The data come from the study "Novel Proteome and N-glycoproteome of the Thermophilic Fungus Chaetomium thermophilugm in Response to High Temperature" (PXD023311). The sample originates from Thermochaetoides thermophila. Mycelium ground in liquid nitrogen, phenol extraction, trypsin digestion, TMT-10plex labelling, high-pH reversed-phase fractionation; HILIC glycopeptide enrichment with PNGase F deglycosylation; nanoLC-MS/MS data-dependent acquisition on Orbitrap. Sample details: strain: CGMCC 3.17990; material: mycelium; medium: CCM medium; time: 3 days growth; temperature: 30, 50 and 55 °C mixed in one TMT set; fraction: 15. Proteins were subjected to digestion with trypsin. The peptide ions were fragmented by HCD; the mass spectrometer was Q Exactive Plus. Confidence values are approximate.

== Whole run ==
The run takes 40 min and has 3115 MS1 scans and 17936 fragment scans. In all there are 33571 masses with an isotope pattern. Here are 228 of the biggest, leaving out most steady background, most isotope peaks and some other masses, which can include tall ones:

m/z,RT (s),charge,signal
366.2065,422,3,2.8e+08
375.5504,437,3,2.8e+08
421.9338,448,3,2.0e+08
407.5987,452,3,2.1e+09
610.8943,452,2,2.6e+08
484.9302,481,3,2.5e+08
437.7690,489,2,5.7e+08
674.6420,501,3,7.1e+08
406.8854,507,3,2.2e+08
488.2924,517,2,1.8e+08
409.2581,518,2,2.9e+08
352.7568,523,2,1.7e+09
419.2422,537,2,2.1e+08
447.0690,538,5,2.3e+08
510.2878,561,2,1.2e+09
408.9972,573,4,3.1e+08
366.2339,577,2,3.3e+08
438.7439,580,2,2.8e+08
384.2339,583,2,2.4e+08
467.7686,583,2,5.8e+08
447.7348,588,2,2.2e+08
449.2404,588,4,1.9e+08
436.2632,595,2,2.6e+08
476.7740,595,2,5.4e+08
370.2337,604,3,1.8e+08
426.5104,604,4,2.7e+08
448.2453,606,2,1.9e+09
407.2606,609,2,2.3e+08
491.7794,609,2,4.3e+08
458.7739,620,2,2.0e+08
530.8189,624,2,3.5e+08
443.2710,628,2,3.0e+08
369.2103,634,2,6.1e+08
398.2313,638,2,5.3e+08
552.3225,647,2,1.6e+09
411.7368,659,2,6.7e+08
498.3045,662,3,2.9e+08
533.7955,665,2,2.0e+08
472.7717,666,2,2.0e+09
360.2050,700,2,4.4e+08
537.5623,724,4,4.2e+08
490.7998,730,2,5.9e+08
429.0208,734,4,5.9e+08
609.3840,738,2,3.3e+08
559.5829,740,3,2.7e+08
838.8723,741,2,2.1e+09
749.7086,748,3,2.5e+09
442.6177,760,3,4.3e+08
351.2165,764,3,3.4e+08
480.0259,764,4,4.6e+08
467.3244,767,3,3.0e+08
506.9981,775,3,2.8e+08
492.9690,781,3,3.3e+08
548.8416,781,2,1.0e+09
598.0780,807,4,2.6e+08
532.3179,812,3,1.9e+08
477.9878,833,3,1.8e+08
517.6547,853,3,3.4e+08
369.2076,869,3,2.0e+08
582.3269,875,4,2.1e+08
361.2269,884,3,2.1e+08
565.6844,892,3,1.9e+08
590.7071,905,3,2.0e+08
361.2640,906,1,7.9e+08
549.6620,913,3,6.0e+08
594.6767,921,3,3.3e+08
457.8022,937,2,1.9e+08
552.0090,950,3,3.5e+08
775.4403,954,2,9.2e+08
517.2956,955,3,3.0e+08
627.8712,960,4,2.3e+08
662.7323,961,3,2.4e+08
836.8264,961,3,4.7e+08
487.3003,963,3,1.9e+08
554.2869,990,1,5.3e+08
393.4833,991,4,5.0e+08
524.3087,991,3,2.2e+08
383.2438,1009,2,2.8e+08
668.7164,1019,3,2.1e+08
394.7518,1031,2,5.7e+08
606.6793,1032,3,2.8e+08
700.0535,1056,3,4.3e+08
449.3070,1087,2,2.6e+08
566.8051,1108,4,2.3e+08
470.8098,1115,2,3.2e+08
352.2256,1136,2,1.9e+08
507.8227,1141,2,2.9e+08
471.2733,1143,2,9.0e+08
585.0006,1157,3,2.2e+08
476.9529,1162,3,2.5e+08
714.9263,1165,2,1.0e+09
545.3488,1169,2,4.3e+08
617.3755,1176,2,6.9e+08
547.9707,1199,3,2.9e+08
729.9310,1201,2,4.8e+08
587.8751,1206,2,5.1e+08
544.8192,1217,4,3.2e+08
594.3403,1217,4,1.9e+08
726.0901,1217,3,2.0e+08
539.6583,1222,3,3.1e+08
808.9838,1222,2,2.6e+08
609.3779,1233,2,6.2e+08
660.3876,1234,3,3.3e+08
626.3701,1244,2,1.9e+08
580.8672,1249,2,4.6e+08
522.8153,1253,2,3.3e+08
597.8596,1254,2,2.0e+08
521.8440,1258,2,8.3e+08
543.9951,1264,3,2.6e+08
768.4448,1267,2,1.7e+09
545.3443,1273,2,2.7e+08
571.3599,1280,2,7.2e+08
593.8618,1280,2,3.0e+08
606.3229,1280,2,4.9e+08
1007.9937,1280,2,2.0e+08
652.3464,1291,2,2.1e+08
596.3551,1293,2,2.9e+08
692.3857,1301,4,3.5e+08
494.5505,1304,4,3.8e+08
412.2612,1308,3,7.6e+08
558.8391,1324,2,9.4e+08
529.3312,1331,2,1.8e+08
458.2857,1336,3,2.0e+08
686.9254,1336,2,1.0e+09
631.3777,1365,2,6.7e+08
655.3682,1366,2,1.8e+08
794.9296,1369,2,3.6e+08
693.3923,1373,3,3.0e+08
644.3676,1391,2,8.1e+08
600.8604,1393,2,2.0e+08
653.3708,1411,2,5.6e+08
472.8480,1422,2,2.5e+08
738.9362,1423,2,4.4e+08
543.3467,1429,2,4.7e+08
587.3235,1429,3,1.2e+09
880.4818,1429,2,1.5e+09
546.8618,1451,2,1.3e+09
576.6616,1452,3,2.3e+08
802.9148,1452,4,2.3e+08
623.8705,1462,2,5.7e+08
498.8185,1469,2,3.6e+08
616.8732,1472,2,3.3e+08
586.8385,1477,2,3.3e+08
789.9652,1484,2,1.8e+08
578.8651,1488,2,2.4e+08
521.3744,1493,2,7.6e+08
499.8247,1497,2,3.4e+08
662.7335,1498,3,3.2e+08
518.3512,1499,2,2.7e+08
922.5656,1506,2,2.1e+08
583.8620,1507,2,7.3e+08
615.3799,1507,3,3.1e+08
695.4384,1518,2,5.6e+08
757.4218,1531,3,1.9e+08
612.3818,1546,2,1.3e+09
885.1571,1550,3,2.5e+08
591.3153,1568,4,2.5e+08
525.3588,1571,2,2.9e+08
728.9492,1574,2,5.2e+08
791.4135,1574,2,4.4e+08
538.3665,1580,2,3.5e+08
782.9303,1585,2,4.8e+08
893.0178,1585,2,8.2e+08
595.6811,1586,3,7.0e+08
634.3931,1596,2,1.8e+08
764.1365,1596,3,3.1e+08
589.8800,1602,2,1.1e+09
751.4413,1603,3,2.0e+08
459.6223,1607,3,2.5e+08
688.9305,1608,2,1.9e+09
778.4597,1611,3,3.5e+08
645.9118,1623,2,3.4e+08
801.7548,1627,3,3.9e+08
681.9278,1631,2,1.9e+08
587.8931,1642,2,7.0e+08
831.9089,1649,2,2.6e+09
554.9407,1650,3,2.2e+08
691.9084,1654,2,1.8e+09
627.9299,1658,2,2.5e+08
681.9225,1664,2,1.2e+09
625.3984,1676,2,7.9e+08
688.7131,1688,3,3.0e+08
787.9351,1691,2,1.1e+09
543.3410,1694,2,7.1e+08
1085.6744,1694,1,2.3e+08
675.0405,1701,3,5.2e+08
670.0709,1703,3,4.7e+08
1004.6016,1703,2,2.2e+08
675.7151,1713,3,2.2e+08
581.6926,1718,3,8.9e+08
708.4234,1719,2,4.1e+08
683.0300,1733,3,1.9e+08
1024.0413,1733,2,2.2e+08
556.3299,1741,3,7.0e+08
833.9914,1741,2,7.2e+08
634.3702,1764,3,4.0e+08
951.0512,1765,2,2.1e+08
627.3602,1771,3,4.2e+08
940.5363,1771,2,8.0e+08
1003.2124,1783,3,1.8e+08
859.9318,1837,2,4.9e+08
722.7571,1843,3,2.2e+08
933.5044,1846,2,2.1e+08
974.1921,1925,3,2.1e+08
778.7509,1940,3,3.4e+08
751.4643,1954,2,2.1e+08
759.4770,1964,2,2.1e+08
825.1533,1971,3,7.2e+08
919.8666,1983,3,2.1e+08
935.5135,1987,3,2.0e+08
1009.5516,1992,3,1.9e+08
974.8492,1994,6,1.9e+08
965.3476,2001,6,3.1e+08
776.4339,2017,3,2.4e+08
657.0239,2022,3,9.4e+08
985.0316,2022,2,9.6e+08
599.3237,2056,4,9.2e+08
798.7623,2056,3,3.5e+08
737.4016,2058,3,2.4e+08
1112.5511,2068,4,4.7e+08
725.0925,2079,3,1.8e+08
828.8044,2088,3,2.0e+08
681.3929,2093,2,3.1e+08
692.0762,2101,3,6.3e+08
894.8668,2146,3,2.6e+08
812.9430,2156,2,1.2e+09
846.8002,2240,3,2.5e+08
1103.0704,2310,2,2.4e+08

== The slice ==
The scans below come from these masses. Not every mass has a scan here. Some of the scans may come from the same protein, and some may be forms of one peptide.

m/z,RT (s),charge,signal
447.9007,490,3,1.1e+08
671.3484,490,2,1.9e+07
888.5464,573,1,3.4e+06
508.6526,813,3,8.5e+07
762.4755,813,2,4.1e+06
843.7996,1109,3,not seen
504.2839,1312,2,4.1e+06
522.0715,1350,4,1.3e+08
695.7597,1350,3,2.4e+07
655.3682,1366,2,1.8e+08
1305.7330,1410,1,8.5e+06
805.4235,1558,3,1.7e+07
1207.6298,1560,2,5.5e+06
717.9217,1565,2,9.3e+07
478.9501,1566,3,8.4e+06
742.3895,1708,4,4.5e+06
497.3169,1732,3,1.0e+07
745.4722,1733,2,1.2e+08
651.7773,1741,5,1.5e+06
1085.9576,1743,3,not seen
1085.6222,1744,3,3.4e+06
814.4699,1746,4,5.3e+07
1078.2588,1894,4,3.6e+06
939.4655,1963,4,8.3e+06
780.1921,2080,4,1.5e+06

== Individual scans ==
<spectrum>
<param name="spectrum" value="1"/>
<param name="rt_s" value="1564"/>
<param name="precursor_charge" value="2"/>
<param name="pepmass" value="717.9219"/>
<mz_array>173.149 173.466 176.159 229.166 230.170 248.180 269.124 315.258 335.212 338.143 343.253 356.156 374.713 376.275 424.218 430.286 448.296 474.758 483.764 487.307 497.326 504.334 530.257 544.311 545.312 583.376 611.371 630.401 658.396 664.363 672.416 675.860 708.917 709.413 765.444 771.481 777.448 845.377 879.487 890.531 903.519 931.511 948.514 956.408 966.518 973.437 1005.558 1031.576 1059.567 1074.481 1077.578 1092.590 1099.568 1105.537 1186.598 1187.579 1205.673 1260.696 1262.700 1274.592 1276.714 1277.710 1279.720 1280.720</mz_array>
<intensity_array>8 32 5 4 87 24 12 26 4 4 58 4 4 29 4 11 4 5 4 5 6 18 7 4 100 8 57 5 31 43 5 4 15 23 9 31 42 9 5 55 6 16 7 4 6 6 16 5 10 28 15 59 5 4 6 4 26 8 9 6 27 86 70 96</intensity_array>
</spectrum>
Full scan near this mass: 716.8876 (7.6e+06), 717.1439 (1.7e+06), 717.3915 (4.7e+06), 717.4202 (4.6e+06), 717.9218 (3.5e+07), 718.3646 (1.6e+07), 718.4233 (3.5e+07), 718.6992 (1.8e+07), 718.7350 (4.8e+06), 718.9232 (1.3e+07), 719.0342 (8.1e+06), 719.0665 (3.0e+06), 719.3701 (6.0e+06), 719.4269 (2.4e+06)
Explained peaks: b3 at 545.312, whole tag at 230.170, y7 at 1092.590, b1 at 343.253, y5 at 890.531, y3 at 664.363, y4 at 777.448, b5 at 771.481, b4 at 658.396, y1 at 376.275, a1 at 315.258, p-NH3^2+ at 709.413, y2 at 504.334, y6 at 1005.558, b6 at 931.511, p-H2O^2+ at 708.917, b2 at 430.286, b7 at 1059.567, a6 at 903.519, y2-NH3 at 487.307, a7 at 1031.576, a4 at 630.401
First choice: (tmt)-LSDILC(cam)QK(tmt)
Confidence in the match: secure
Next best: none found
From: Adenylosuccinate synthetase (CTHT_0026290, G0S6I0, Chaetomium thermophilum)

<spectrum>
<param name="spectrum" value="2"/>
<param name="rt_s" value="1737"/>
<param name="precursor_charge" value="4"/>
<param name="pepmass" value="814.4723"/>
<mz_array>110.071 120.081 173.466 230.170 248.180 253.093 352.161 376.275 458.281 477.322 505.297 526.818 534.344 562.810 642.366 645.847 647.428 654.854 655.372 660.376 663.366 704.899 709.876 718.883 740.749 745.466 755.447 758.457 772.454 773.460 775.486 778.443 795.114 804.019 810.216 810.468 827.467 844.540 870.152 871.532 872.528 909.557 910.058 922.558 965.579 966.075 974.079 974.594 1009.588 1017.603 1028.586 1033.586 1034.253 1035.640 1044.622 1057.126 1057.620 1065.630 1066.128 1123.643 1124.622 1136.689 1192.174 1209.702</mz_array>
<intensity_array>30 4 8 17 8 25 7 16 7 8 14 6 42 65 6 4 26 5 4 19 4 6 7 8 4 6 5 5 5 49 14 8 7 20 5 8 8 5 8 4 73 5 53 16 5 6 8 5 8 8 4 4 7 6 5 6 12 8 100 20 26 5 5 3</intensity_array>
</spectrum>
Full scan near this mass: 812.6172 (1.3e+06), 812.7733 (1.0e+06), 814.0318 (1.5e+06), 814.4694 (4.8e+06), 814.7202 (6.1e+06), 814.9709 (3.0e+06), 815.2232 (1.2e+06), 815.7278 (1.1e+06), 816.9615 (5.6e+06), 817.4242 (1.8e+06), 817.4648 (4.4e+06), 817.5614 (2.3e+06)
Explained peaks: y15^2+ at 1066.128, b6 at 872.528, b8^2+ at 562.810, y12^2+ at 910.058, b5 at 773.460, y3 at 534.344, immonium H at 110.071, b8 at 1124.622, y4 at 647.428, HD internal at 253.093, y10^2+ at 804.019, y16^2+ at 1123.643, b4 at 660.376, whole tag at 230.170, y1 at 376.275, y6 at 922.558, b7^2+ at 505.297, y5 at 775.486, y15-NH3^2+ at 1057.620, y14^2+ at 1017.603, b19^3+ at 870.152, b17^3+ at 778.443, y13^2+ at 974.079, y2 at 477.322, b7 at 1009.588, b11^2+ at 718.883, b18^3+ at 827.467, p-NH3^4+ iso1 at 810.468, VHD internal at 352.161, y17^3+ at 795.114, b11-H2O^2+ at 709.876, b2 at 458.281, y15-H2O^2+ at 1057.126, a5 at 745.466, b4-H2O at 642.366, y7 at 1035.640, y13-NH3^2+ iso1 at 966.075, y17^2+ at 1192.174, y8 at 1136.689, p-NH3^4+ at 810.216, b5-H2O at 755.447, a6 at 844.540, b10^2+ at 654.854, y13-NH3^2+ at 965.579, y5-NH3 at 758.457, b16^3+ at 740.749, immonium F at 120.081, b10-H2O^2+ at 645.847
First choice: (tmt)-LDTTLVHDPSQPDK(tmt)LTLFQLGTK(tmt)
Confidence in the match: secure
Next best: none found
From: Acetyl-CoA hydrolase (CTHT_0015140, G0S1X1, Chaetomium thermophilum)

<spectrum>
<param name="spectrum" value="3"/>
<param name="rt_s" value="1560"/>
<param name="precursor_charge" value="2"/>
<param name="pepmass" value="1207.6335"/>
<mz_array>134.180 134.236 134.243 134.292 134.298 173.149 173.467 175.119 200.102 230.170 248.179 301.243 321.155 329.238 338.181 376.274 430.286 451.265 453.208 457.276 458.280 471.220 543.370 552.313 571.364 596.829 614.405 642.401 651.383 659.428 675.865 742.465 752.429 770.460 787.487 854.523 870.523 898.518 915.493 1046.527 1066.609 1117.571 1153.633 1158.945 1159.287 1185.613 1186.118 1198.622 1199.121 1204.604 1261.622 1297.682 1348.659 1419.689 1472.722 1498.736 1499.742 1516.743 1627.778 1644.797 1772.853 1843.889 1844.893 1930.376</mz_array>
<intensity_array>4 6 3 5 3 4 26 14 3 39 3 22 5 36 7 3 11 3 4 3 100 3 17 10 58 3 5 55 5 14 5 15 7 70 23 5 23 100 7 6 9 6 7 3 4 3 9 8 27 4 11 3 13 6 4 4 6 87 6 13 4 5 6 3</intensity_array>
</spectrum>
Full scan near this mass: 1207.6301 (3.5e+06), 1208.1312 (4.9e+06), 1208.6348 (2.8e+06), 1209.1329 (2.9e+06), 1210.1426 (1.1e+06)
Explained peaks: b6 at 898.518, b2 at 458.280, y14 at 1516.743, b5 at 770.460, b3 at 571.364, b4 at 642.401, whole tag at 230.170, b1 at 329.238, p-NH3^2+ at 1199.121, a6 at 870.523, a1 at 301.243, a3 at 543.370, a5 at 742.465, y1 at 175.119, y15 at 1644.797, y12 at 1348.659, a2 at 430.286, y11 at 1261.622, y4 at 552.313, b8 at 1066.609, p-H2O^2+ at 1198.622, y7 at 915.493, y2 at 338.181, b9 at 1153.633, y6 at 752.429, y9 at 1117.571, y14-H2O iso1 at 1499.742, y17 iso1 at 1844.893, y13 at 1419.689, y15-NH3 at 1627.778, y8 at 1046.527, a4 at 614.405, y2-NH3 at 321.155, y17 at 1843.889, y5 at 651.383, y16 at 1772.853, y14-H2O at 1498.736, y10 at 1204.604, y3 at 451.265, AQ internal at 200.102, b11 at 1297.682, PASGSA internal at 471.220
First choice: (tmt)-VEIAQQPASGSAMYTVTIYR
Confidence in the match: secure
Next best: none found
From: Acetyl-CoA hydrolase (CTHT_0015140, G0S1X1, Chaetomium thermophilum)

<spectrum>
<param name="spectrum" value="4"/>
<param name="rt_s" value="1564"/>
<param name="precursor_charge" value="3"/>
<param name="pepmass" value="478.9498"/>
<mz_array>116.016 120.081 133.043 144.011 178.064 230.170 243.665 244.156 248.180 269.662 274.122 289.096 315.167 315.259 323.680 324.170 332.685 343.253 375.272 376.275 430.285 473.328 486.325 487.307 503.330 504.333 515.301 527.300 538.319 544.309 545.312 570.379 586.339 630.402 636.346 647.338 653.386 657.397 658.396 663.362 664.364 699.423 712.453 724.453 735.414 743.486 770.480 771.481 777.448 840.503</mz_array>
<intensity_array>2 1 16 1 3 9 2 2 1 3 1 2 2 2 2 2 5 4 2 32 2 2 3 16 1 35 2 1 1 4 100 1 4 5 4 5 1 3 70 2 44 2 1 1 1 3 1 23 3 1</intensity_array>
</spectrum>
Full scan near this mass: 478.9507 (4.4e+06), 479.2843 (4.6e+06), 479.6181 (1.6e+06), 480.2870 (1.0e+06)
The same neutral mass as scan 1, at another charge and at about the same time. Recurring here: that scan's b2, b3, b4, b5, y1, y2, y3 and y4.
Explained peaks: b3 at 545.312, b4 at 658.396, y3 at 664.364, y2 at 504.333, y1 at 376.275, b5 at 771.481, immonium C(cam) at 133.043, y2-NH3 at 487.307, whole tag at 230.170, a4 at 630.402, y3^2+ at 332.685, y3-NH3 at 647.338, b1 at 343.253, a5 at 743.486, y4 at 777.448, y2-H2O at 486.325, y2-NH3^2+ at 244.156, C(cam)Q internal at 289.096, b2 at 430.285, y3-NH3^2+ at 324.170, a1 at 315.259, LC(cam) internal at 274.122, b3-H2O at 527.300
First choice: (tmt)-LSDILC(cam)QK(tmt)
Confidence in the match: secure
Next best: none found
From: Adenylosuccinate synthetase (CTHT_0026290, G0S6I0, Chaetomium thermophilum)

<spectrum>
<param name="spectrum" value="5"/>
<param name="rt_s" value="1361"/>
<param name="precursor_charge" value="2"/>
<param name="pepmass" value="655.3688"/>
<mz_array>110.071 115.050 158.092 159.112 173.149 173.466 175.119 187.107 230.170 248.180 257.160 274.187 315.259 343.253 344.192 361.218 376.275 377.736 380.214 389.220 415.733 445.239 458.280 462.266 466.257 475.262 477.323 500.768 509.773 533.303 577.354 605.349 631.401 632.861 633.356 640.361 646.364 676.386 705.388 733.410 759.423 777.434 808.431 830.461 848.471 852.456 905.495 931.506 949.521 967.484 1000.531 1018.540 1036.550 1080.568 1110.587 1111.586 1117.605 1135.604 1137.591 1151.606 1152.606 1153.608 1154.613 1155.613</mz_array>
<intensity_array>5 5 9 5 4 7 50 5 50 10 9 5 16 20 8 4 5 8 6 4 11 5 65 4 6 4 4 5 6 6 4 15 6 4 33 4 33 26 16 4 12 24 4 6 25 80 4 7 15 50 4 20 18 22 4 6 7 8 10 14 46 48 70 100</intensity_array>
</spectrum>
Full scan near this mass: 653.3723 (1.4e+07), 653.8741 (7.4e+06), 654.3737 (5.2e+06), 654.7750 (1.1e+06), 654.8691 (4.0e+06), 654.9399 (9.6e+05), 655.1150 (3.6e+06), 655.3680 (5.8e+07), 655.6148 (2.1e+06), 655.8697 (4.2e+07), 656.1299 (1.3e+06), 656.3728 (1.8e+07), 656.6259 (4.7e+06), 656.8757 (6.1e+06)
Explained peaks: y8 at 852.456, b2 at 458.280, y9 at 967.484, whole tag at 230.170, y1 at 175.119, p-H2O^2+ at 646.364, b4 at 676.386, b6 at 848.471, b5 at 777.434, b8-H2O at 1018.540, b1 at 343.253, b8 at 1036.550, y7 at 705.388, a1 at 315.259, b3 at 605.349, b7 at 949.521, b5-H2O at 759.423, y1-NH3 at 158.092, y2-NH3 at 257.160, y3-NH3 at 344.192, b9-H2O at 1117.605, b7-H2O at 931.506, b6-H2O at 830.461, y5 at 533.303, y2 at 274.187, y4-NH3 at 445.239, SV-CO internal at 159.112, SV internal at 187.107, y4 at 462.266, a3 at 577.354, y3 at 361.218
First choice: (tmt)-LDFATATSVR
Confidence in the match: secure
Next best: none found
From: Acetyl-CoA hydrolase (CTHT_0015140, G0S1X1, Chaetomium thermophilum)

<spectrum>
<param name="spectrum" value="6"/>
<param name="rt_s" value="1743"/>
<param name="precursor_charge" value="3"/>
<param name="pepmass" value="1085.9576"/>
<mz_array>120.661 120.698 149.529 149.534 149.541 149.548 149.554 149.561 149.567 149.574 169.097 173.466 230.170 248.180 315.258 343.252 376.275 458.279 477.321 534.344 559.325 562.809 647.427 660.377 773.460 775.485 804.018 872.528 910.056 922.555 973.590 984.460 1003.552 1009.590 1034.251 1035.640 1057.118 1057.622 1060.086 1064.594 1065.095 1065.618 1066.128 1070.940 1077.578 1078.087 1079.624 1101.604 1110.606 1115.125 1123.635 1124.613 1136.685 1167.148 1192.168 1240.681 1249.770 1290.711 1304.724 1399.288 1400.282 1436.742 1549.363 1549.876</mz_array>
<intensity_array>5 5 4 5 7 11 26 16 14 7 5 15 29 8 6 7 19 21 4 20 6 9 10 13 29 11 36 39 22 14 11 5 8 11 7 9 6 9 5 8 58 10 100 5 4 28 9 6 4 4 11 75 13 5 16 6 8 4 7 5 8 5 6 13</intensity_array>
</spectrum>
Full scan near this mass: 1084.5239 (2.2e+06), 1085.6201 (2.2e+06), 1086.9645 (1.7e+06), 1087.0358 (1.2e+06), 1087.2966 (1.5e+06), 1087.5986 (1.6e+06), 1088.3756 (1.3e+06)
Explained peaks: y15^2+ at 1066.128, b8 at 1124.613, b6 at 872.528, y10^2+ at 804.018, b5 at 773.460, whole tag at 230.170, y12^2+ at 910.056, b2 at 458.279, y3 at 534.344, y1 at 376.275, y17^2+ at 1192.168, y6 at 922.555, y8 at 1136.685, b4 at 660.377, b7 at 1009.590, y5 at 775.485, y16^2+ at 1123.635, y4 at 647.427, y7 at 1035.640, p-H2O^3+ at 1079.624, b8^2+ at 562.809, y15-NH3^2+ at 1057.622, b14^2+ at 1003.552, y9 at 1249.770, b19^2+ at 1304.724, b1 at 343.252, a1 at 315.258, b16-H2O^2+ at 1101.604, y15-H2O^2+ at 1057.118, b18^2+ at 1240.681, b3 at 559.325, b15^2+ at 1060.086, b17^2+ at 1167.148, y21^2+ at 1399.288, b11 at 1436.742, y2 at 477.321, b16^2+ at 1110.606, y16-NH3^2+ at 1115.125
First choice: (tmt)-LDTTLVHDPSQPDK(tmt)LTLFQLGTK(tmt) picked at isotope +1
Confidence in the match: secure
Next best: none found
From: Acetyl-CoA hydrolase (CTHT_0015140, G0S1X1, Chaetomium thermophilum)

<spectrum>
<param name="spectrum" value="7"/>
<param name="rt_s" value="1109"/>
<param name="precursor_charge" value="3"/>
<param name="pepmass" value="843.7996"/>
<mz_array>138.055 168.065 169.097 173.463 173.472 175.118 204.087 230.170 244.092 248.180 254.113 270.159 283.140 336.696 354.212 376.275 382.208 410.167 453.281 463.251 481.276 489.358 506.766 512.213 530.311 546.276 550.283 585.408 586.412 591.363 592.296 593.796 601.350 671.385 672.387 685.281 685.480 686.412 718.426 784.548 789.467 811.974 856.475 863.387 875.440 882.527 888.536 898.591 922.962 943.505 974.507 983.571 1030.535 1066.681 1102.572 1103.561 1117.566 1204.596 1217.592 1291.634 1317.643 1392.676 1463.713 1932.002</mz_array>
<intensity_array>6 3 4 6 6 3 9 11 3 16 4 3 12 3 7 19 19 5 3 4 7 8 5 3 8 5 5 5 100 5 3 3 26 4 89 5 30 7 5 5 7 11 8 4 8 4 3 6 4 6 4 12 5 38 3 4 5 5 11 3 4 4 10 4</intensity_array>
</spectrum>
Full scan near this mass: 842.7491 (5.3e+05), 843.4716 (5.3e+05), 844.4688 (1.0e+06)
Explained peaks: y3 at 586.412, b6 at 672.387, y8 at 1066.681, y4 at 685.480, b5 at 601.350, PANV internal at 382.208, y1 at 376.275, PAN internal at 283.140, whole tag at 230.170, b15 at 1463.713, b4 at 530.311, b8 at 856.475, y2 at 489.358, PANVV internal at 481.276, b9 at 943.505, y6 at 898.591, b10 at 1030.535, b12 at 1204.596, y5 at 784.548, b11 at 1117.566, AP internal at 169.097, b14 at 1392.676, b13 at 1291.634
First choice: (tmt)-ASAAAAPSSSSSSTAPANVVPIK(tmt)
Confidence in the match: secure
Next best: none found
From: Acetyl-CoA hydrolase (CTHT_0015140, G0S1X1, Chaetomium thermophilum)

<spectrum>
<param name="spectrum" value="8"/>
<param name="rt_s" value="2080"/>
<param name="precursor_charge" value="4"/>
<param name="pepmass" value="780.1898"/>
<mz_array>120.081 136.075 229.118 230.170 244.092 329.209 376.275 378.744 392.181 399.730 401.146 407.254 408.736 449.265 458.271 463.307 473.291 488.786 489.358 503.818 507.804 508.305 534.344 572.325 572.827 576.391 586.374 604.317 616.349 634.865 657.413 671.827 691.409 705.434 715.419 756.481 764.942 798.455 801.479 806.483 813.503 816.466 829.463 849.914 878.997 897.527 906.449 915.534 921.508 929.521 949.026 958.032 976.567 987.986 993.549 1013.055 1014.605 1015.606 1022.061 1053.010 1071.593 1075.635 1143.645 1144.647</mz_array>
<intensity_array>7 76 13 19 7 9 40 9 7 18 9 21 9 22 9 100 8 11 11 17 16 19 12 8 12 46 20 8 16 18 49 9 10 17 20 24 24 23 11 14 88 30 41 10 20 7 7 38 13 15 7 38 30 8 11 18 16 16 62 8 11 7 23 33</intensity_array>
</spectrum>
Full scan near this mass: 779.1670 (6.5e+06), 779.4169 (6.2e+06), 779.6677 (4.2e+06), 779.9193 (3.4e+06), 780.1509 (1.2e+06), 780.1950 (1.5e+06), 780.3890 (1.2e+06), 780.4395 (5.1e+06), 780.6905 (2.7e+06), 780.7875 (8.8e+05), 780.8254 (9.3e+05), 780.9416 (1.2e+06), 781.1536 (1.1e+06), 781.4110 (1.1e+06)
Explained peaks: b7 at 813.503, immonium Y at 136.075, y15^2+ at 1022.061, b5 at 657.413, y10^2+ at 829.463, y1 at 376.275, y13^2+ at 958.032, b8 at 976.567, b6 at 756.481, y9^2+ at 764.942, b4 at 586.374, y11^2+ at 878.997, whole tag at 230.170, y7^2+ at 634.865, y15-H2O^2+ at 1013.055, y5^2+ at 503.818, y12^2+ at 929.521, VE internal at 229.118, y3 at 534.344, y14^2+ at 993.549, y16^2+ at 1071.593, y8^2+ at 691.409, b3 at 473.291, immonium F at 120.081, b9 at 1075.635, y13-H2O^2+ at 949.026
First choice: (tmt)-TAALAVGYVGAGTVEFIFDK(tmt)DTGK(tmt)
Confidence in the match: secure
Next best: none found
From: Acetyl-CoA hydrolase (CTHT_0015140, G0S1X1, Chaetomium thermophilum)

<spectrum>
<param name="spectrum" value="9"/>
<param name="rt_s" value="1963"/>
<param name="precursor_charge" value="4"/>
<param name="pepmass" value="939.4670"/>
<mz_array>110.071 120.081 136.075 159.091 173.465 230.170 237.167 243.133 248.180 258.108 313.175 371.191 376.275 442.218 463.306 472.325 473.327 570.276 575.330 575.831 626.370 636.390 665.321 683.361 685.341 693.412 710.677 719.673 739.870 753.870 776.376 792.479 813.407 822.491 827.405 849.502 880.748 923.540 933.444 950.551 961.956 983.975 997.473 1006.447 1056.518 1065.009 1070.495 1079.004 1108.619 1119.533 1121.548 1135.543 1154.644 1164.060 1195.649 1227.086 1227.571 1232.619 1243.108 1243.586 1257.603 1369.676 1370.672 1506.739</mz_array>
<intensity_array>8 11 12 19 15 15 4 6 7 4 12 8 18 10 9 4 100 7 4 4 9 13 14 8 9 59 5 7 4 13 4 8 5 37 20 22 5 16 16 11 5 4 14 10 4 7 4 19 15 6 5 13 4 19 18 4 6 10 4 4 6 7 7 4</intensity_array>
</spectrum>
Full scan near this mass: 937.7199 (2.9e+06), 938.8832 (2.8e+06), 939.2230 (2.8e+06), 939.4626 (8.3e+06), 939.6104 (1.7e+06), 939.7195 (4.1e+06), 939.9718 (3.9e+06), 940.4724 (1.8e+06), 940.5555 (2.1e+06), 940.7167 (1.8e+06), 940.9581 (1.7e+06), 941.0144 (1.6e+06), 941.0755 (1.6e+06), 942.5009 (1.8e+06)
Explained peaks: y2 at 473.327, y4 at 693.412, y6 at 849.502, b11^2+ at 827.405, immonium W at 159.091, b16^2+ at 1079.004, b18^2+ at 1164.060, y1 at 376.275, b13^2+ at 933.444, whole tag at 230.170, b3 at 665.321, b15^2+ at 997.473, y3 at 636.390, b10^2+ at 753.870, b17^2+ at 1135.543, immonium Y at 136.075, y7 at 950.551, immonium F at 120.081, b6 at 1006.447, b8 at 1232.619, b9^2+ at 685.341, immonium H at 110.071, y5 at 792.479, b9 iso1 at 1370.672, b9 at 1369.676, b16^3+ at 719.673, b7 at 1119.533, b14^2+ at 961.956, y2^2+ at 237.167, b18^3+ at 776.376, b10 at 1506.739, y9 at 1154.644, b16-NH3^2+ at 1070.495
First choice: (tmt)-FC(cam)QPEDLLHHFPN(deam)GAYIGWSGFTGVGYPK(tmt) picked at isotope +1
Confidence in the match: probable
Next best: none found
From: Acetyl-CoA hydrolase (CTHT_0015140, G0S1X1, Chaetomium thermophilum)

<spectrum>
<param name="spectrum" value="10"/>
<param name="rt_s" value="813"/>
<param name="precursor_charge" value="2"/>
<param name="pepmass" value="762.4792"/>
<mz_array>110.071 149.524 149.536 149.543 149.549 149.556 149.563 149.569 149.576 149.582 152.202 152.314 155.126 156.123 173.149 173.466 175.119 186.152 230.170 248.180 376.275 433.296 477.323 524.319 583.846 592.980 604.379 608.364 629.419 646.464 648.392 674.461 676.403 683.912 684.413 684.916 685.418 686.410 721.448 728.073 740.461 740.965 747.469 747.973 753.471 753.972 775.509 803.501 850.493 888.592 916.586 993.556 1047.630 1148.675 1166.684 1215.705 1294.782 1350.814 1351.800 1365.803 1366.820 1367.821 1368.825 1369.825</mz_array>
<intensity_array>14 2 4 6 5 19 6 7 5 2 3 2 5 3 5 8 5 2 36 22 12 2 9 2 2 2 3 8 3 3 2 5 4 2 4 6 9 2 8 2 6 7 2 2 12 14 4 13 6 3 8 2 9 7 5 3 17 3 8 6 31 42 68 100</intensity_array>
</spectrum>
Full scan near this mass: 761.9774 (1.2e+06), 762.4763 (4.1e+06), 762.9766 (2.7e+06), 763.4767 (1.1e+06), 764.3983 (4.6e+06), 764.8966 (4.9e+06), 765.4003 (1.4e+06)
Explained peaks: whole tag at 230.170, p-H2O^2+ iso1 at 753.972, b3 at 803.501, p-H2O^2+ at 753.471, y1 at 376.275, b5 at 1047.630, y2 at 477.323, y3 at 608.364, b4 at 916.586, y4 at 721.448, b6 at 1148.675, y5 at 850.493, b2 at 674.461, a3 at 775.509, y6^2+ at 604.379, a4 at 888.592, a2 at 646.464, b5^2+ at 524.319
First choice: (tmt)-SK(tmt)EIMTK(tmt)
Confidence in the match: probable
Next best: none found
From: Acetyl-CoA hydrolase (CTHT_0015140, G0S1X1, Chaetomium thermophilum)

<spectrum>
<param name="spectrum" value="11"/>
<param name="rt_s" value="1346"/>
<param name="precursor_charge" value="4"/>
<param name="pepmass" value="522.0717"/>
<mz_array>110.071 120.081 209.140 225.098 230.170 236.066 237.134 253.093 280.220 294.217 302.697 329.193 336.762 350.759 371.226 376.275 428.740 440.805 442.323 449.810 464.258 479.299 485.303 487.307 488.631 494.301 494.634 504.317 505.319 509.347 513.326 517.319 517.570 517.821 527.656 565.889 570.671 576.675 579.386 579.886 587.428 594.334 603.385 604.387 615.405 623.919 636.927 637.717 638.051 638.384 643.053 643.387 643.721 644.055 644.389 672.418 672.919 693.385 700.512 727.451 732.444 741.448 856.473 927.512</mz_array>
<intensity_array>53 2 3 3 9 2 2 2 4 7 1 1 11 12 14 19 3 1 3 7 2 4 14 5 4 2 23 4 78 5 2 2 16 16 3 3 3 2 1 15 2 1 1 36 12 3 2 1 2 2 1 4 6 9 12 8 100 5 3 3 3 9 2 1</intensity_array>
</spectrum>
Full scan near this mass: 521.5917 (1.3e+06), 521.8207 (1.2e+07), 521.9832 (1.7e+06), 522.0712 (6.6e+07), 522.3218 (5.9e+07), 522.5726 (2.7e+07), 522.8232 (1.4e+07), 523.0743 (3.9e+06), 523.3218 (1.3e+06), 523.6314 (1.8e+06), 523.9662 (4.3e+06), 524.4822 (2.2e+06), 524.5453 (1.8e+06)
Explained peaks: b8^2+ at 672.919, y2 at 505.319, immonium H at 110.071, y3 at 604.387, b9^3+ at 494.634, y1 at 376.275, p-NH3^4+ at 517.821, p-H2O^4+ at 517.570, b6^2+ at 579.886, y4^2+ at 371.226, b2^2+ at 350.759, b7^2+ at 615.405, y4 at 741.448, whole tag at 230.170, b1^2+ at 294.217, b4^2+ at 449.810, y2-H2O at 487.307, y10^2+ at 693.385, DH-CO internal at 225.098, b11^3+ at 570.671, y5^2+ at 428.740, HV-CO internal at 209.140, b9-H2O^2+ at 732.444, b10^3+ at 527.656, b2 at 700.512, b1 at 587.428, HV internal at 237.134, DH internal at 253.093, immonium F at 120.081, y5 at 856.473, y6^2+ at 464.258, b4-H2O^2+ at 440.805, y6 at 927.512, y3^2+ at 302.697, y8^2+ at 594.334
First choice: (tmt)-K(tmt)IPTFLADHVEK(tmt)
Confidence in the match: secure
Next best: none found
From: Acetyl-CoA hydrolase (CTHT_0015140, G0S1X1, Chaetomium thermophilum)

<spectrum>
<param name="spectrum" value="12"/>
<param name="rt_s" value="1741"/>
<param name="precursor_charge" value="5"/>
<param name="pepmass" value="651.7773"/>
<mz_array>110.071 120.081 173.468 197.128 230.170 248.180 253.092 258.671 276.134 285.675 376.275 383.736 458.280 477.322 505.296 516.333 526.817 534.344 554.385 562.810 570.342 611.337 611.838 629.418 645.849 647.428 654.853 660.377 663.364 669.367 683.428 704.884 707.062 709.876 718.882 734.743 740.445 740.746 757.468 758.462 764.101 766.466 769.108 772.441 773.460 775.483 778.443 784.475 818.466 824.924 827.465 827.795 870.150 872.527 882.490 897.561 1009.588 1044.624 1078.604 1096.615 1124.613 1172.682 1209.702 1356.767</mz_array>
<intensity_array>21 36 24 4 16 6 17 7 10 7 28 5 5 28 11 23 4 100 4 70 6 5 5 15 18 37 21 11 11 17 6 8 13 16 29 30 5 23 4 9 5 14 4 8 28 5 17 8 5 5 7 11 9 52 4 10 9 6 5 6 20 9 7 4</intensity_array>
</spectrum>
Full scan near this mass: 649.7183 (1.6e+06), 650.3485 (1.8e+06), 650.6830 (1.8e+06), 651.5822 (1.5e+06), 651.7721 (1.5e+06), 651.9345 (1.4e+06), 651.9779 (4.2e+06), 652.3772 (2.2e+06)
Same neutral mass as scan 2, in a different charge state and at about the same time. The peaks in common include scan 2's b17^3+, b18^3+, b19^3+, y1, y2, y3, y4 and y5.
Explained peaks: y3 at 534.344, b8^2+ at 562.810, b6 at 872.527, y4 at 647.428, immonium F at 120.081, b11^2+ at 718.882, y1 at 376.275, y2 at 477.322, b5 at 773.460, y3-H2O at 516.333, b16^3+ at 740.746, b10^2+ at 654.853, immonium H at 110.071, b8 at 1124.613, b10-H2O^2+ at 645.849, HD internal at 253.092, b14^3+ at 669.367, b17^3+ at 778.443, whole tag at 230.170, b11-H2O^2+ at 709.876, y4-H2O at 629.418, b15^3+ at 707.062, b18^3+ iso1 at 827.795, b4 at 660.377, b7^2+ at 505.296, PDK(tmt)LTL internal at 897.561, FQ internal at 276.134, b7 at 1009.588, b19^3+ at 870.150, y5-NH3 at 758.462, PDK(tmt)LT internal at 784.475, y3-H2O^2+ at 258.671, b18^3+ at 827.465, PDK(tmt) internal at 570.342, a8 at 1096.615, PDK(tmt)L internal at 683.428, y5 at 775.483, b2 at 458.280, b13^2+ at 824.924, b9^2+ iso1 at 611.838, b9^2+ at 611.337, y5-H2O at 757.468, PSQPDK(tmt) internal at 882.490
First choice: (tmt)-LDTTLVHDPSQPDK(tmt)LTLFQLGTK(tmt)
Confidence in the match: secure
Next best: none found
From: Acetyl-CoA hydrolase (CTHT_0015140, G0S1X1, Chaetomium thermophilum)

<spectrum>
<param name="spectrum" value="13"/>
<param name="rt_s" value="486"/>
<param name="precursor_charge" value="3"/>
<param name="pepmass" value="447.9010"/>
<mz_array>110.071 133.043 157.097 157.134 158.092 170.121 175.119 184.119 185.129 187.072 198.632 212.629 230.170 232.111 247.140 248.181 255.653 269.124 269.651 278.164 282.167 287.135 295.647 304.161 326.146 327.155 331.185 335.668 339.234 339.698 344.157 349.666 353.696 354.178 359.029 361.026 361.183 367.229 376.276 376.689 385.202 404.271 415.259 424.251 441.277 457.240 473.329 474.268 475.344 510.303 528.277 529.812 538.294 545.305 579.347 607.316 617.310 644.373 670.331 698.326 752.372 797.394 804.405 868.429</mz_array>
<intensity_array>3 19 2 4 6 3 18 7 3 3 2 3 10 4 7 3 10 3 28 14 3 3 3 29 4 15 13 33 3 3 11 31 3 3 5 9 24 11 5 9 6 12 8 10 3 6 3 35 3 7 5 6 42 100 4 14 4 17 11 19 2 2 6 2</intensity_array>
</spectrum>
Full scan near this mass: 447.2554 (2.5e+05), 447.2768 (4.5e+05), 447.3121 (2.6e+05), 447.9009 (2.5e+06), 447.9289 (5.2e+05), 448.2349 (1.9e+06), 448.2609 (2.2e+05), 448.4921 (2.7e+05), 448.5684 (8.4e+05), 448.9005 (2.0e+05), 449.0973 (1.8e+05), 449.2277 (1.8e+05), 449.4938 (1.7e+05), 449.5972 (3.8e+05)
Explained peaks: y5 at 545.305, b3 at 538.294, y4 at 474.268, b4^2+ at 349.666, y2 at 304.161, b3^2+ at 269.651, y3 at 361.183, immonium C(cam) at 133.043, b4 at 698.326, y1 at 175.119, y6 at 644.373, a4 at 670.331, b1 at 367.229, y3-NH3 at 344.157, whole tag at 230.170, b2 at 424.251, b1^2+ at 184.119, a3 at 510.303, y7 at 804.405, y1-NH3 at 158.092, y4-NH3 at 457.240, y5-NH3 at 528.277, AL-CO internal at 157.134, GE internal at 187.072, AL internal at 185.129, a1 at 339.234, b2^2+ at 212.629, immonium H at 110.071, y2-NH3 at 287.135, b6 at 868.429, b5 at 797.394
First choice: (tmt)-HGNC(cam)VALGER
Confidence in the match: secure
Next best: none found
From: Acetyl-CoA hydrolase (CTHT_0015140, G0S1X1, Chaetomium thermophilum)

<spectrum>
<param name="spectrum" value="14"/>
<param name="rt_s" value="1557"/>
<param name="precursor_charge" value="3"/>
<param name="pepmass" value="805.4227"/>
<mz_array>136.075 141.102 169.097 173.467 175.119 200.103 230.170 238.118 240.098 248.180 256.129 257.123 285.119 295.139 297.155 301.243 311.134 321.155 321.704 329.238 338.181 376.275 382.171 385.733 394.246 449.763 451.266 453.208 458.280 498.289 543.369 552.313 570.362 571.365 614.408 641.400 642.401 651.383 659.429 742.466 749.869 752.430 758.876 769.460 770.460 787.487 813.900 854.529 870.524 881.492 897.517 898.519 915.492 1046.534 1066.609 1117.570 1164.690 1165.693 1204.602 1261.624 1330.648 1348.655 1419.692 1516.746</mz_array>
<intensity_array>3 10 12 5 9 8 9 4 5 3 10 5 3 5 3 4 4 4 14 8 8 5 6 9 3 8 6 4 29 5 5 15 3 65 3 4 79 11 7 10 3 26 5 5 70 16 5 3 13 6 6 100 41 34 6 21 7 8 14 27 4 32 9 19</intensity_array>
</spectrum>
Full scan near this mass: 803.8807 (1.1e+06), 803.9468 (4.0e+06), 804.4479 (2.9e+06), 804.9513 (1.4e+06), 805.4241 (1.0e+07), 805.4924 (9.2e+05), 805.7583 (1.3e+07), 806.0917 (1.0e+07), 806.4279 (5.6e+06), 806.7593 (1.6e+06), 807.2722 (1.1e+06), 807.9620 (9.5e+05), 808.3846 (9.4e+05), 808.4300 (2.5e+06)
The same neutral mass as scan 3, at another charge and at about the same time. Shared peaks include that scan's y7, y8, y9, y10, y11, y12, y13 and y14.
Explained peaks: b6 at 898.519, b4 at 642.401, b5 at 770.460, b3 at 571.365, y7 at 915.492, y8 at 1046.534, y12 at 1348.655, b2 at 458.280, y11 at 1261.624, y6 at 752.430, y9 at 1117.570, y14 at 1516.746, y4 at 552.313, y10 at 1204.602, a6 at 870.524, PA internal at 169.097, y5 at 651.383, a5 at 742.466, PA-CO internal at 141.102, PAS internal at 256.129, y13 at 1419.692, y1 at 175.119, whole tag at 230.170, y2 at 338.181, b1 at 329.238, AQ internal at 200.103, b8 at 1066.609, y3 at 451.266, b6-NH3 at 881.492, y14^2+ at 758.876, a3 at 543.369, y15-H2O^2+ at 813.900, QQ internal at 257.123, PAS-H2O internal at 238.118, y2-NH3 at 321.155, a1 at 301.243, y12-H2O at 1330.648, a4 at 614.408, immonium Y at 136.075, y14-H2O^2+ at 749.869, QPA internal at 297.155
First choice: (tmt)-VEIAQQPASGSAMYTVTIYR
Confidence in the match: secure
Next best: none found
From: Acetyl-CoA hydrolase (CTHT_0015140, G0S1X1, Chaetomium thermophilum)

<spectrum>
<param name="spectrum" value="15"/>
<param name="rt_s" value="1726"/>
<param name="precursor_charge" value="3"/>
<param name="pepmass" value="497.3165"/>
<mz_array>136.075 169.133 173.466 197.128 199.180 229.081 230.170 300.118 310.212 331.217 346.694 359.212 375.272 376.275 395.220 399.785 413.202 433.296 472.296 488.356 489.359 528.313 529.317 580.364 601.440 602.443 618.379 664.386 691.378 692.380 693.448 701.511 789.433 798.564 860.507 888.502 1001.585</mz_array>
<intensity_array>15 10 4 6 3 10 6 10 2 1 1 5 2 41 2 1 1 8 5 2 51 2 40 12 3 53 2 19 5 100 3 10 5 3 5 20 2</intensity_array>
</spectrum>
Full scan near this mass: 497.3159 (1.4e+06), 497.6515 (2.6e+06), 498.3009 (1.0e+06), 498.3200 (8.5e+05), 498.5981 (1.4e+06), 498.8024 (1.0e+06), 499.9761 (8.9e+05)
Explained peaks: b4 at 692.380, y3 at 602.443, y2 at 489.359, y1 at 376.275, b3 at 529.317, b6 at 888.502, a4 at 664.386, immonium Y at 136.075, y4 at 701.511, PV-CO internal at 169.133, whole tag at 230.170, PV internal at 197.128, a6 at 860.507, b1 at 359.212, b5 at 789.433, b2 at 472.296, y5 at 798.564, b7 at 1001.585, PVL internal at 310.212, y5^2+ at 399.785, a1 at 331.217
First choice: (tmt)-EIGYPVLLK(tmt)
Confidence in the match: secure
Next best: none found
From: Acetyl-CoA hydrolase (CTHT_0015140, G0S1X1, Chaetomium thermophilum)

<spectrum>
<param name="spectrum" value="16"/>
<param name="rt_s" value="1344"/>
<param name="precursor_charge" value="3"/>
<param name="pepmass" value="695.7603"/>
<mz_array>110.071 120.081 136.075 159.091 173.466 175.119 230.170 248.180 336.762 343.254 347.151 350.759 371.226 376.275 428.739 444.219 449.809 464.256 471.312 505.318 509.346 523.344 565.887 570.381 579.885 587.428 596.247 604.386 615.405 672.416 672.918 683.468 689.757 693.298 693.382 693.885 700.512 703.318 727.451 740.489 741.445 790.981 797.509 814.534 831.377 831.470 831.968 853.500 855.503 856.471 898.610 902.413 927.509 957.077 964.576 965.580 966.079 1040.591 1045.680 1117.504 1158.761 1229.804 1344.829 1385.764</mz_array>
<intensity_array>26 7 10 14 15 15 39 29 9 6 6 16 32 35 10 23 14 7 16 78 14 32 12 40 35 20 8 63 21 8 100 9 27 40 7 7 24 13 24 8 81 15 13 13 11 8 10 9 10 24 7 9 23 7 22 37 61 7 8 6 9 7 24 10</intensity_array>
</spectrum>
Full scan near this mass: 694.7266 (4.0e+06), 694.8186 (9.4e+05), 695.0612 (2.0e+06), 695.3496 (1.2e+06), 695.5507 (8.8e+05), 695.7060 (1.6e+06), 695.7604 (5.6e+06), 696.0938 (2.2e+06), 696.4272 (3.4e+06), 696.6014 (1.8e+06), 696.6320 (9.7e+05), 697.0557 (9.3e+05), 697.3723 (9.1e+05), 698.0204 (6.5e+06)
The same neutral mass as scan 11, in a different charge state and at about the same time. Recurring here: that scan's y3, y4, y4^2+, y5, y5^2+, y6, y6^2+ and y10^2+.
Explained peaks: b8^2+ at 672.918, y4 at 741.445, y2 at 505.318, y3 at 604.386, whole tag at 230.170, y1 at 376.275, b6^2+ at 579.885, b5^2+ at 523.344, y4^2+ at 371.226, p-H2O^3+ at 689.757, immonium H at 110.071, b2 at 700.512, y5 at 856.471, b8 at 1344.829, y6 at 927.509, b7^2+ at 615.405, b1 at 587.428, b2^2+ at 350.759, b10^2+ at 790.981, b4^2+ at 449.809, y10 at 1385.764, b11^2+ at 855.503, y5^2+ at 428.739, b6 at 1158.761, b5 at 1045.680, y10^2+ iso1 at 693.885, immonium F at 120.081, b7 at 1229.804, y6^2+ at 464.256, y7 at 1040.591, b4 at 898.610, y10^2+ at 693.382
First choice: (tmt)-K(tmt)IPTFLADHVEK(tmt)
Confidence in the match: secure
Next best: none found
From: Acetyl-CoA hydrolase (CTHT_0015140, G0S1X1, Chaetomium thermophilum)

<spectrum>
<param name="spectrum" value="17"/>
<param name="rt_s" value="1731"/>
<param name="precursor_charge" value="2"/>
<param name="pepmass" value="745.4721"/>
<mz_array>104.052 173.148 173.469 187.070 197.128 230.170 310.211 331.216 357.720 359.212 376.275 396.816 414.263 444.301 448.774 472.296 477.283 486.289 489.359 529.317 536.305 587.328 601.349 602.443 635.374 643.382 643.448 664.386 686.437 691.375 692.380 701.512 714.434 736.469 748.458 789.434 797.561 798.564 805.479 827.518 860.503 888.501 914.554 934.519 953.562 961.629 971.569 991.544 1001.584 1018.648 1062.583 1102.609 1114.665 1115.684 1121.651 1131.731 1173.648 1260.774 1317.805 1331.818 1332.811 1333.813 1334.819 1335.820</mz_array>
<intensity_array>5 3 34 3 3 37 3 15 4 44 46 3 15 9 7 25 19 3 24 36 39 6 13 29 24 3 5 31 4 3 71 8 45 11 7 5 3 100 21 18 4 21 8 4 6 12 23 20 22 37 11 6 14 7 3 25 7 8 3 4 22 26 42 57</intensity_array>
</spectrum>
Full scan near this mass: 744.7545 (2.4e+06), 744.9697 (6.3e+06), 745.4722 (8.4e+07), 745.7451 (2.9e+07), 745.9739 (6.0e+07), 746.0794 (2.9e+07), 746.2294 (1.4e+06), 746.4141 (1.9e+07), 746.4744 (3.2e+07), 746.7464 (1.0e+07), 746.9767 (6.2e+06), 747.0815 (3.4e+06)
The same neutral mass as scan 15, in a different charge state and at about the same time. Shared peaks include that scan's b5, b6, b7, y1, y2, y3, y4 and y5.
Explained peaks: y5 at 798.564, b4 at 692.380, y1 at 376.275, b1 at 359.212, y7 at 1018.648, whole tag at 230.170, b3 at 529.317, a4 at 664.386, y3 at 602.443, b2 at 472.296, y8 at 1131.731, y2 at 489.359, b7 at 1001.584, b6 at 888.501, a1 at 331.216, b8 at 1114.665, y6 at 961.629, p-H2O^2+ at 736.469, a2 at 444.301, y4 at 701.512, b5 at 789.434, a6 at 860.503, PVL internal at 310.211, PV internal at 197.128
First choice: (tmt)-EIGYPVLLK(tmt)
Confidence in the match: secure
Next best: none found
From: Acetyl-CoA hydrolase (CTHT_0015140, G0S1X1, Chaetomium thermophilum)

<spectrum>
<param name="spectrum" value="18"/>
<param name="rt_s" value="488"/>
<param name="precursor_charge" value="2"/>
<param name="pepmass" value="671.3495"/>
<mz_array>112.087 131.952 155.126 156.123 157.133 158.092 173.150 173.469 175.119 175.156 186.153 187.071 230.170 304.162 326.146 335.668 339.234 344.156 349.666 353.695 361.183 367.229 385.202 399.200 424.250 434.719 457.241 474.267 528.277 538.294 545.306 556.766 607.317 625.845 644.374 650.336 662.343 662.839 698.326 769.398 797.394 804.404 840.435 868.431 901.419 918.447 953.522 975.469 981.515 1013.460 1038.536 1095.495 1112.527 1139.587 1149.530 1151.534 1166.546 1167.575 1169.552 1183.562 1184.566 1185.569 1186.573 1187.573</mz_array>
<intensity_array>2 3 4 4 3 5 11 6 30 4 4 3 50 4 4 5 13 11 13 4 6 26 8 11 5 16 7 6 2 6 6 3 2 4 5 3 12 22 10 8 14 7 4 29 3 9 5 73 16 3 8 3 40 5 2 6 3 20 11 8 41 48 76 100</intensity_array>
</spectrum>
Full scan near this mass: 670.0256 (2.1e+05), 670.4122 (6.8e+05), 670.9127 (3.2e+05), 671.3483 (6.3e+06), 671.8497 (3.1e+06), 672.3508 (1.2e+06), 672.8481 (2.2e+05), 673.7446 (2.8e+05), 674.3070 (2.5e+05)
Same neutral mass as scan 13, in a different charge state and at about the same time. Shared peaks include scan 13's b6, y1, y2, y3, y4, y5, y6 and y7.
Explained peaks: y9 at 975.469, whole tag at 230.170, y1 at 175.119, b6 at 868.431, b1 at 367.229, p-NH3^2+ at 662.839, b9 at 1167.575, b6^2+ at 434.719, b7 at 981.515, b5 at 797.394, a1 at 339.234, p-H2O^2+ at 662.343, b5^2+ at 399.200, y3-NH3 at 344.156, b4 at 698.326, y8 at 918.447, b8 at 1038.536, a5 at 769.398, y4-NH3 at 457.241, y7 at 804.404, b3 at 538.294, y3 at 361.183, y5 at 545.306, y4 at 474.267, y1-NH3 at 158.092, a9 at 1139.587, y6 at 644.374, a7 at 953.522, b2 at 424.250, y2 at 304.162, a6 at 840.435, GE internal at 187.071, y8-NH3 at 901.419, y5-NH3 at 528.277, immonium R-NH3 at 112.087
First choice: (tmt)-HGNC(cam)VALGER
Confidence in the match: secure
Next best: none found
From: Acetyl-CoA hydrolase (CTHT_0015140, G0S1X1, Chaetomium thermophilum)

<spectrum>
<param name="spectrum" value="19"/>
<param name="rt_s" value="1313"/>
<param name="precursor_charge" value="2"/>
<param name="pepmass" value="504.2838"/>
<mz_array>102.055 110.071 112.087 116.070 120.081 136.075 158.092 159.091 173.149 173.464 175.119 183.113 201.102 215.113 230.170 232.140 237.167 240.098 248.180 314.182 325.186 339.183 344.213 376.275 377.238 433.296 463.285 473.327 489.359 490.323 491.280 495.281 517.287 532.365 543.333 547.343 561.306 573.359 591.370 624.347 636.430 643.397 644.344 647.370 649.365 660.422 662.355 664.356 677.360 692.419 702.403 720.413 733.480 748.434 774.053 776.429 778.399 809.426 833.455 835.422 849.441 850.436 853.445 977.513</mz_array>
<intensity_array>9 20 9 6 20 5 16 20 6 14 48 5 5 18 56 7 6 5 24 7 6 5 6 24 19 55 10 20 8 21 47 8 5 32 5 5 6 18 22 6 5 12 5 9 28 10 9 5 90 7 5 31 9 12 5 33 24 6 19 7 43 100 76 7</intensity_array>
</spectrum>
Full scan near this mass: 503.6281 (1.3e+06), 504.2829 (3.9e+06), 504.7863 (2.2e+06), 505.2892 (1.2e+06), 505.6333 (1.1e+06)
Explained peaks: b4 at 677.360, whole tag at 230.170, y1 at 175.119, b3 at 491.280, b5 at 776.429, a4 at 649.365, immonium W at 159.091, immonium F at 120.081, b6 at 833.455, y2-NH3 at 215.113, y1-NH3 at 158.092, a5 at 748.434, a3 at 463.285, immonium R-NH3 at 112.087, p-H2O^2+ at 495.281, y3-NH3 at 314.182, y2 at 232.140, b2 at 344.213, y4 at 517.287, y5 at 664.356
First choice: (tmt)-GGFWVGR
Confidence in the match: secure
Next best: none found
From: Delta(24)-sterol reductase (CTHT_0043670, G0S8W5, Chaetomium thermophilum)

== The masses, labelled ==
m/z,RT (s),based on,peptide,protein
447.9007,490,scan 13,(tmt)-HGNC(cam)VALGER,Acetyl-CoA hydrolase (G0S1X1)
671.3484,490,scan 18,(tmt)-HGNC(cam)VALGER,Acetyl-CoA hydrolase (G0S1X1)
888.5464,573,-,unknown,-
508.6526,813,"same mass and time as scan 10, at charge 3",(tmt)-SK(tmt)EIMTK(tmt),Acetyl-CoA hydrolase (G0S1X1)
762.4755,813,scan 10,(tmt)-SK(tmt)EIMTK(tmt),Acetyl-CoA hydrolase (G0S1X1)
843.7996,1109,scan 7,(tmt)-ASAAAAPSSSSSSTAPANVVPIK(tmt),Acetyl-CoA hydrolase (G0S1X1)
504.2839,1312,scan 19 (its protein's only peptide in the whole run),(tmt)-GGFWVGR,Delta(24)-sterol reductase (G0S8W5) (rests on one peptide)
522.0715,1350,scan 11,(tmt)-K(tmt)IPTFLADHVEK(tmt),Acetyl-CoA hydrolase (G0S1X1)
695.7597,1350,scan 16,(tmt)-K(tmt)IPTFLADHVEK(tmt),Acetyl-CoA hydrolase (G0S1X1)
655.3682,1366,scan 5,(tmt)-LDFATATSVR,Acetyl-CoA hydrolase (G0S1X1)
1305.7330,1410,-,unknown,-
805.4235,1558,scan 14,(tmt)-VEIAQQPASGSAMYTVTIYR,Acetyl-CoA hydrolase (G0S1X1)
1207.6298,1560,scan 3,(tmt)-VEIAQQPASGSAMYTVTIYR,Acetyl-CoA hydrolase (G0S1X1)
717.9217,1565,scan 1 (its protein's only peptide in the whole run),(tmt)-LSDILC(cam)QK(tmt),Adenylosuccinate synthetase (G0S6I0) (rests on one peptide)
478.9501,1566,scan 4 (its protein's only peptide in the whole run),(tmt)-LSDILC(cam)QK(tmt),Adenylosuccinate synthetase (G0S6I0) (rests on one peptide)
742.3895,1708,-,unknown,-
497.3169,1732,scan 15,(tmt)-EIGYPVLLK(tmt),Acetyl-CoA hydrolase (G0S1X1)
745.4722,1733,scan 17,(tmt)-EIGYPVLLK(tmt),Acetyl-CoA hydrolase (G0S1X1)
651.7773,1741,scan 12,(tmt)-LDTTLVHDPSQPDK(tmt)LTLFQLGTK(tmt),Acetyl-CoA hydrolase (G0S1X1)
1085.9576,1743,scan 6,(tmt)-LDTTLVHDPSQPDK(tmt)LTLFQLGTK(tmt) picked at isotope +1,Acetyl-CoA hydrolase (G0S1X1)
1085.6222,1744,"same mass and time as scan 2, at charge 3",(tmt)-LDTTLVHDPSQPDK(tmt)LTLFQLGTK(tmt),Acetyl-CoA hydrolase (G0S1X1)
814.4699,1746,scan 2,(tmt)-LDTTLVHDPSQPDK(tmt)LTLFQLGTK(tmt),Acetyl-CoA hydrolase (G0S1X1)
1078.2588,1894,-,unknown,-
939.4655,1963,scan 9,(tmt)-FC(cam)QPEDLLHHFPN(deam)GAYIGWSGFTGVGYPK(tmt) picked at isotope +1,Acetyl-CoA hydrolase (G0S1X1)
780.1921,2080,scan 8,(tmt)-TAALAVGYVGAGTVEFIFDK(tmt)DTGK(tmt),Acetyl-CoA hydrolase (G0S1X1)

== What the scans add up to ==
- Scans 2, 3, 5, 6, 7, 8, 9, 10, 11, 12, 13, 14, 15, 16, 17 and 18: 10 peptides of Acetyl-CoA hydrolase (CTHT_0015140, G0S1X1, Chaetomium thermophilum). These scans cover residues 22-62, 319-328, 673-695, 809-815, 840-848, 910-919, 953-976, 1216-1235 and 1274-1296 of its 1587 residues.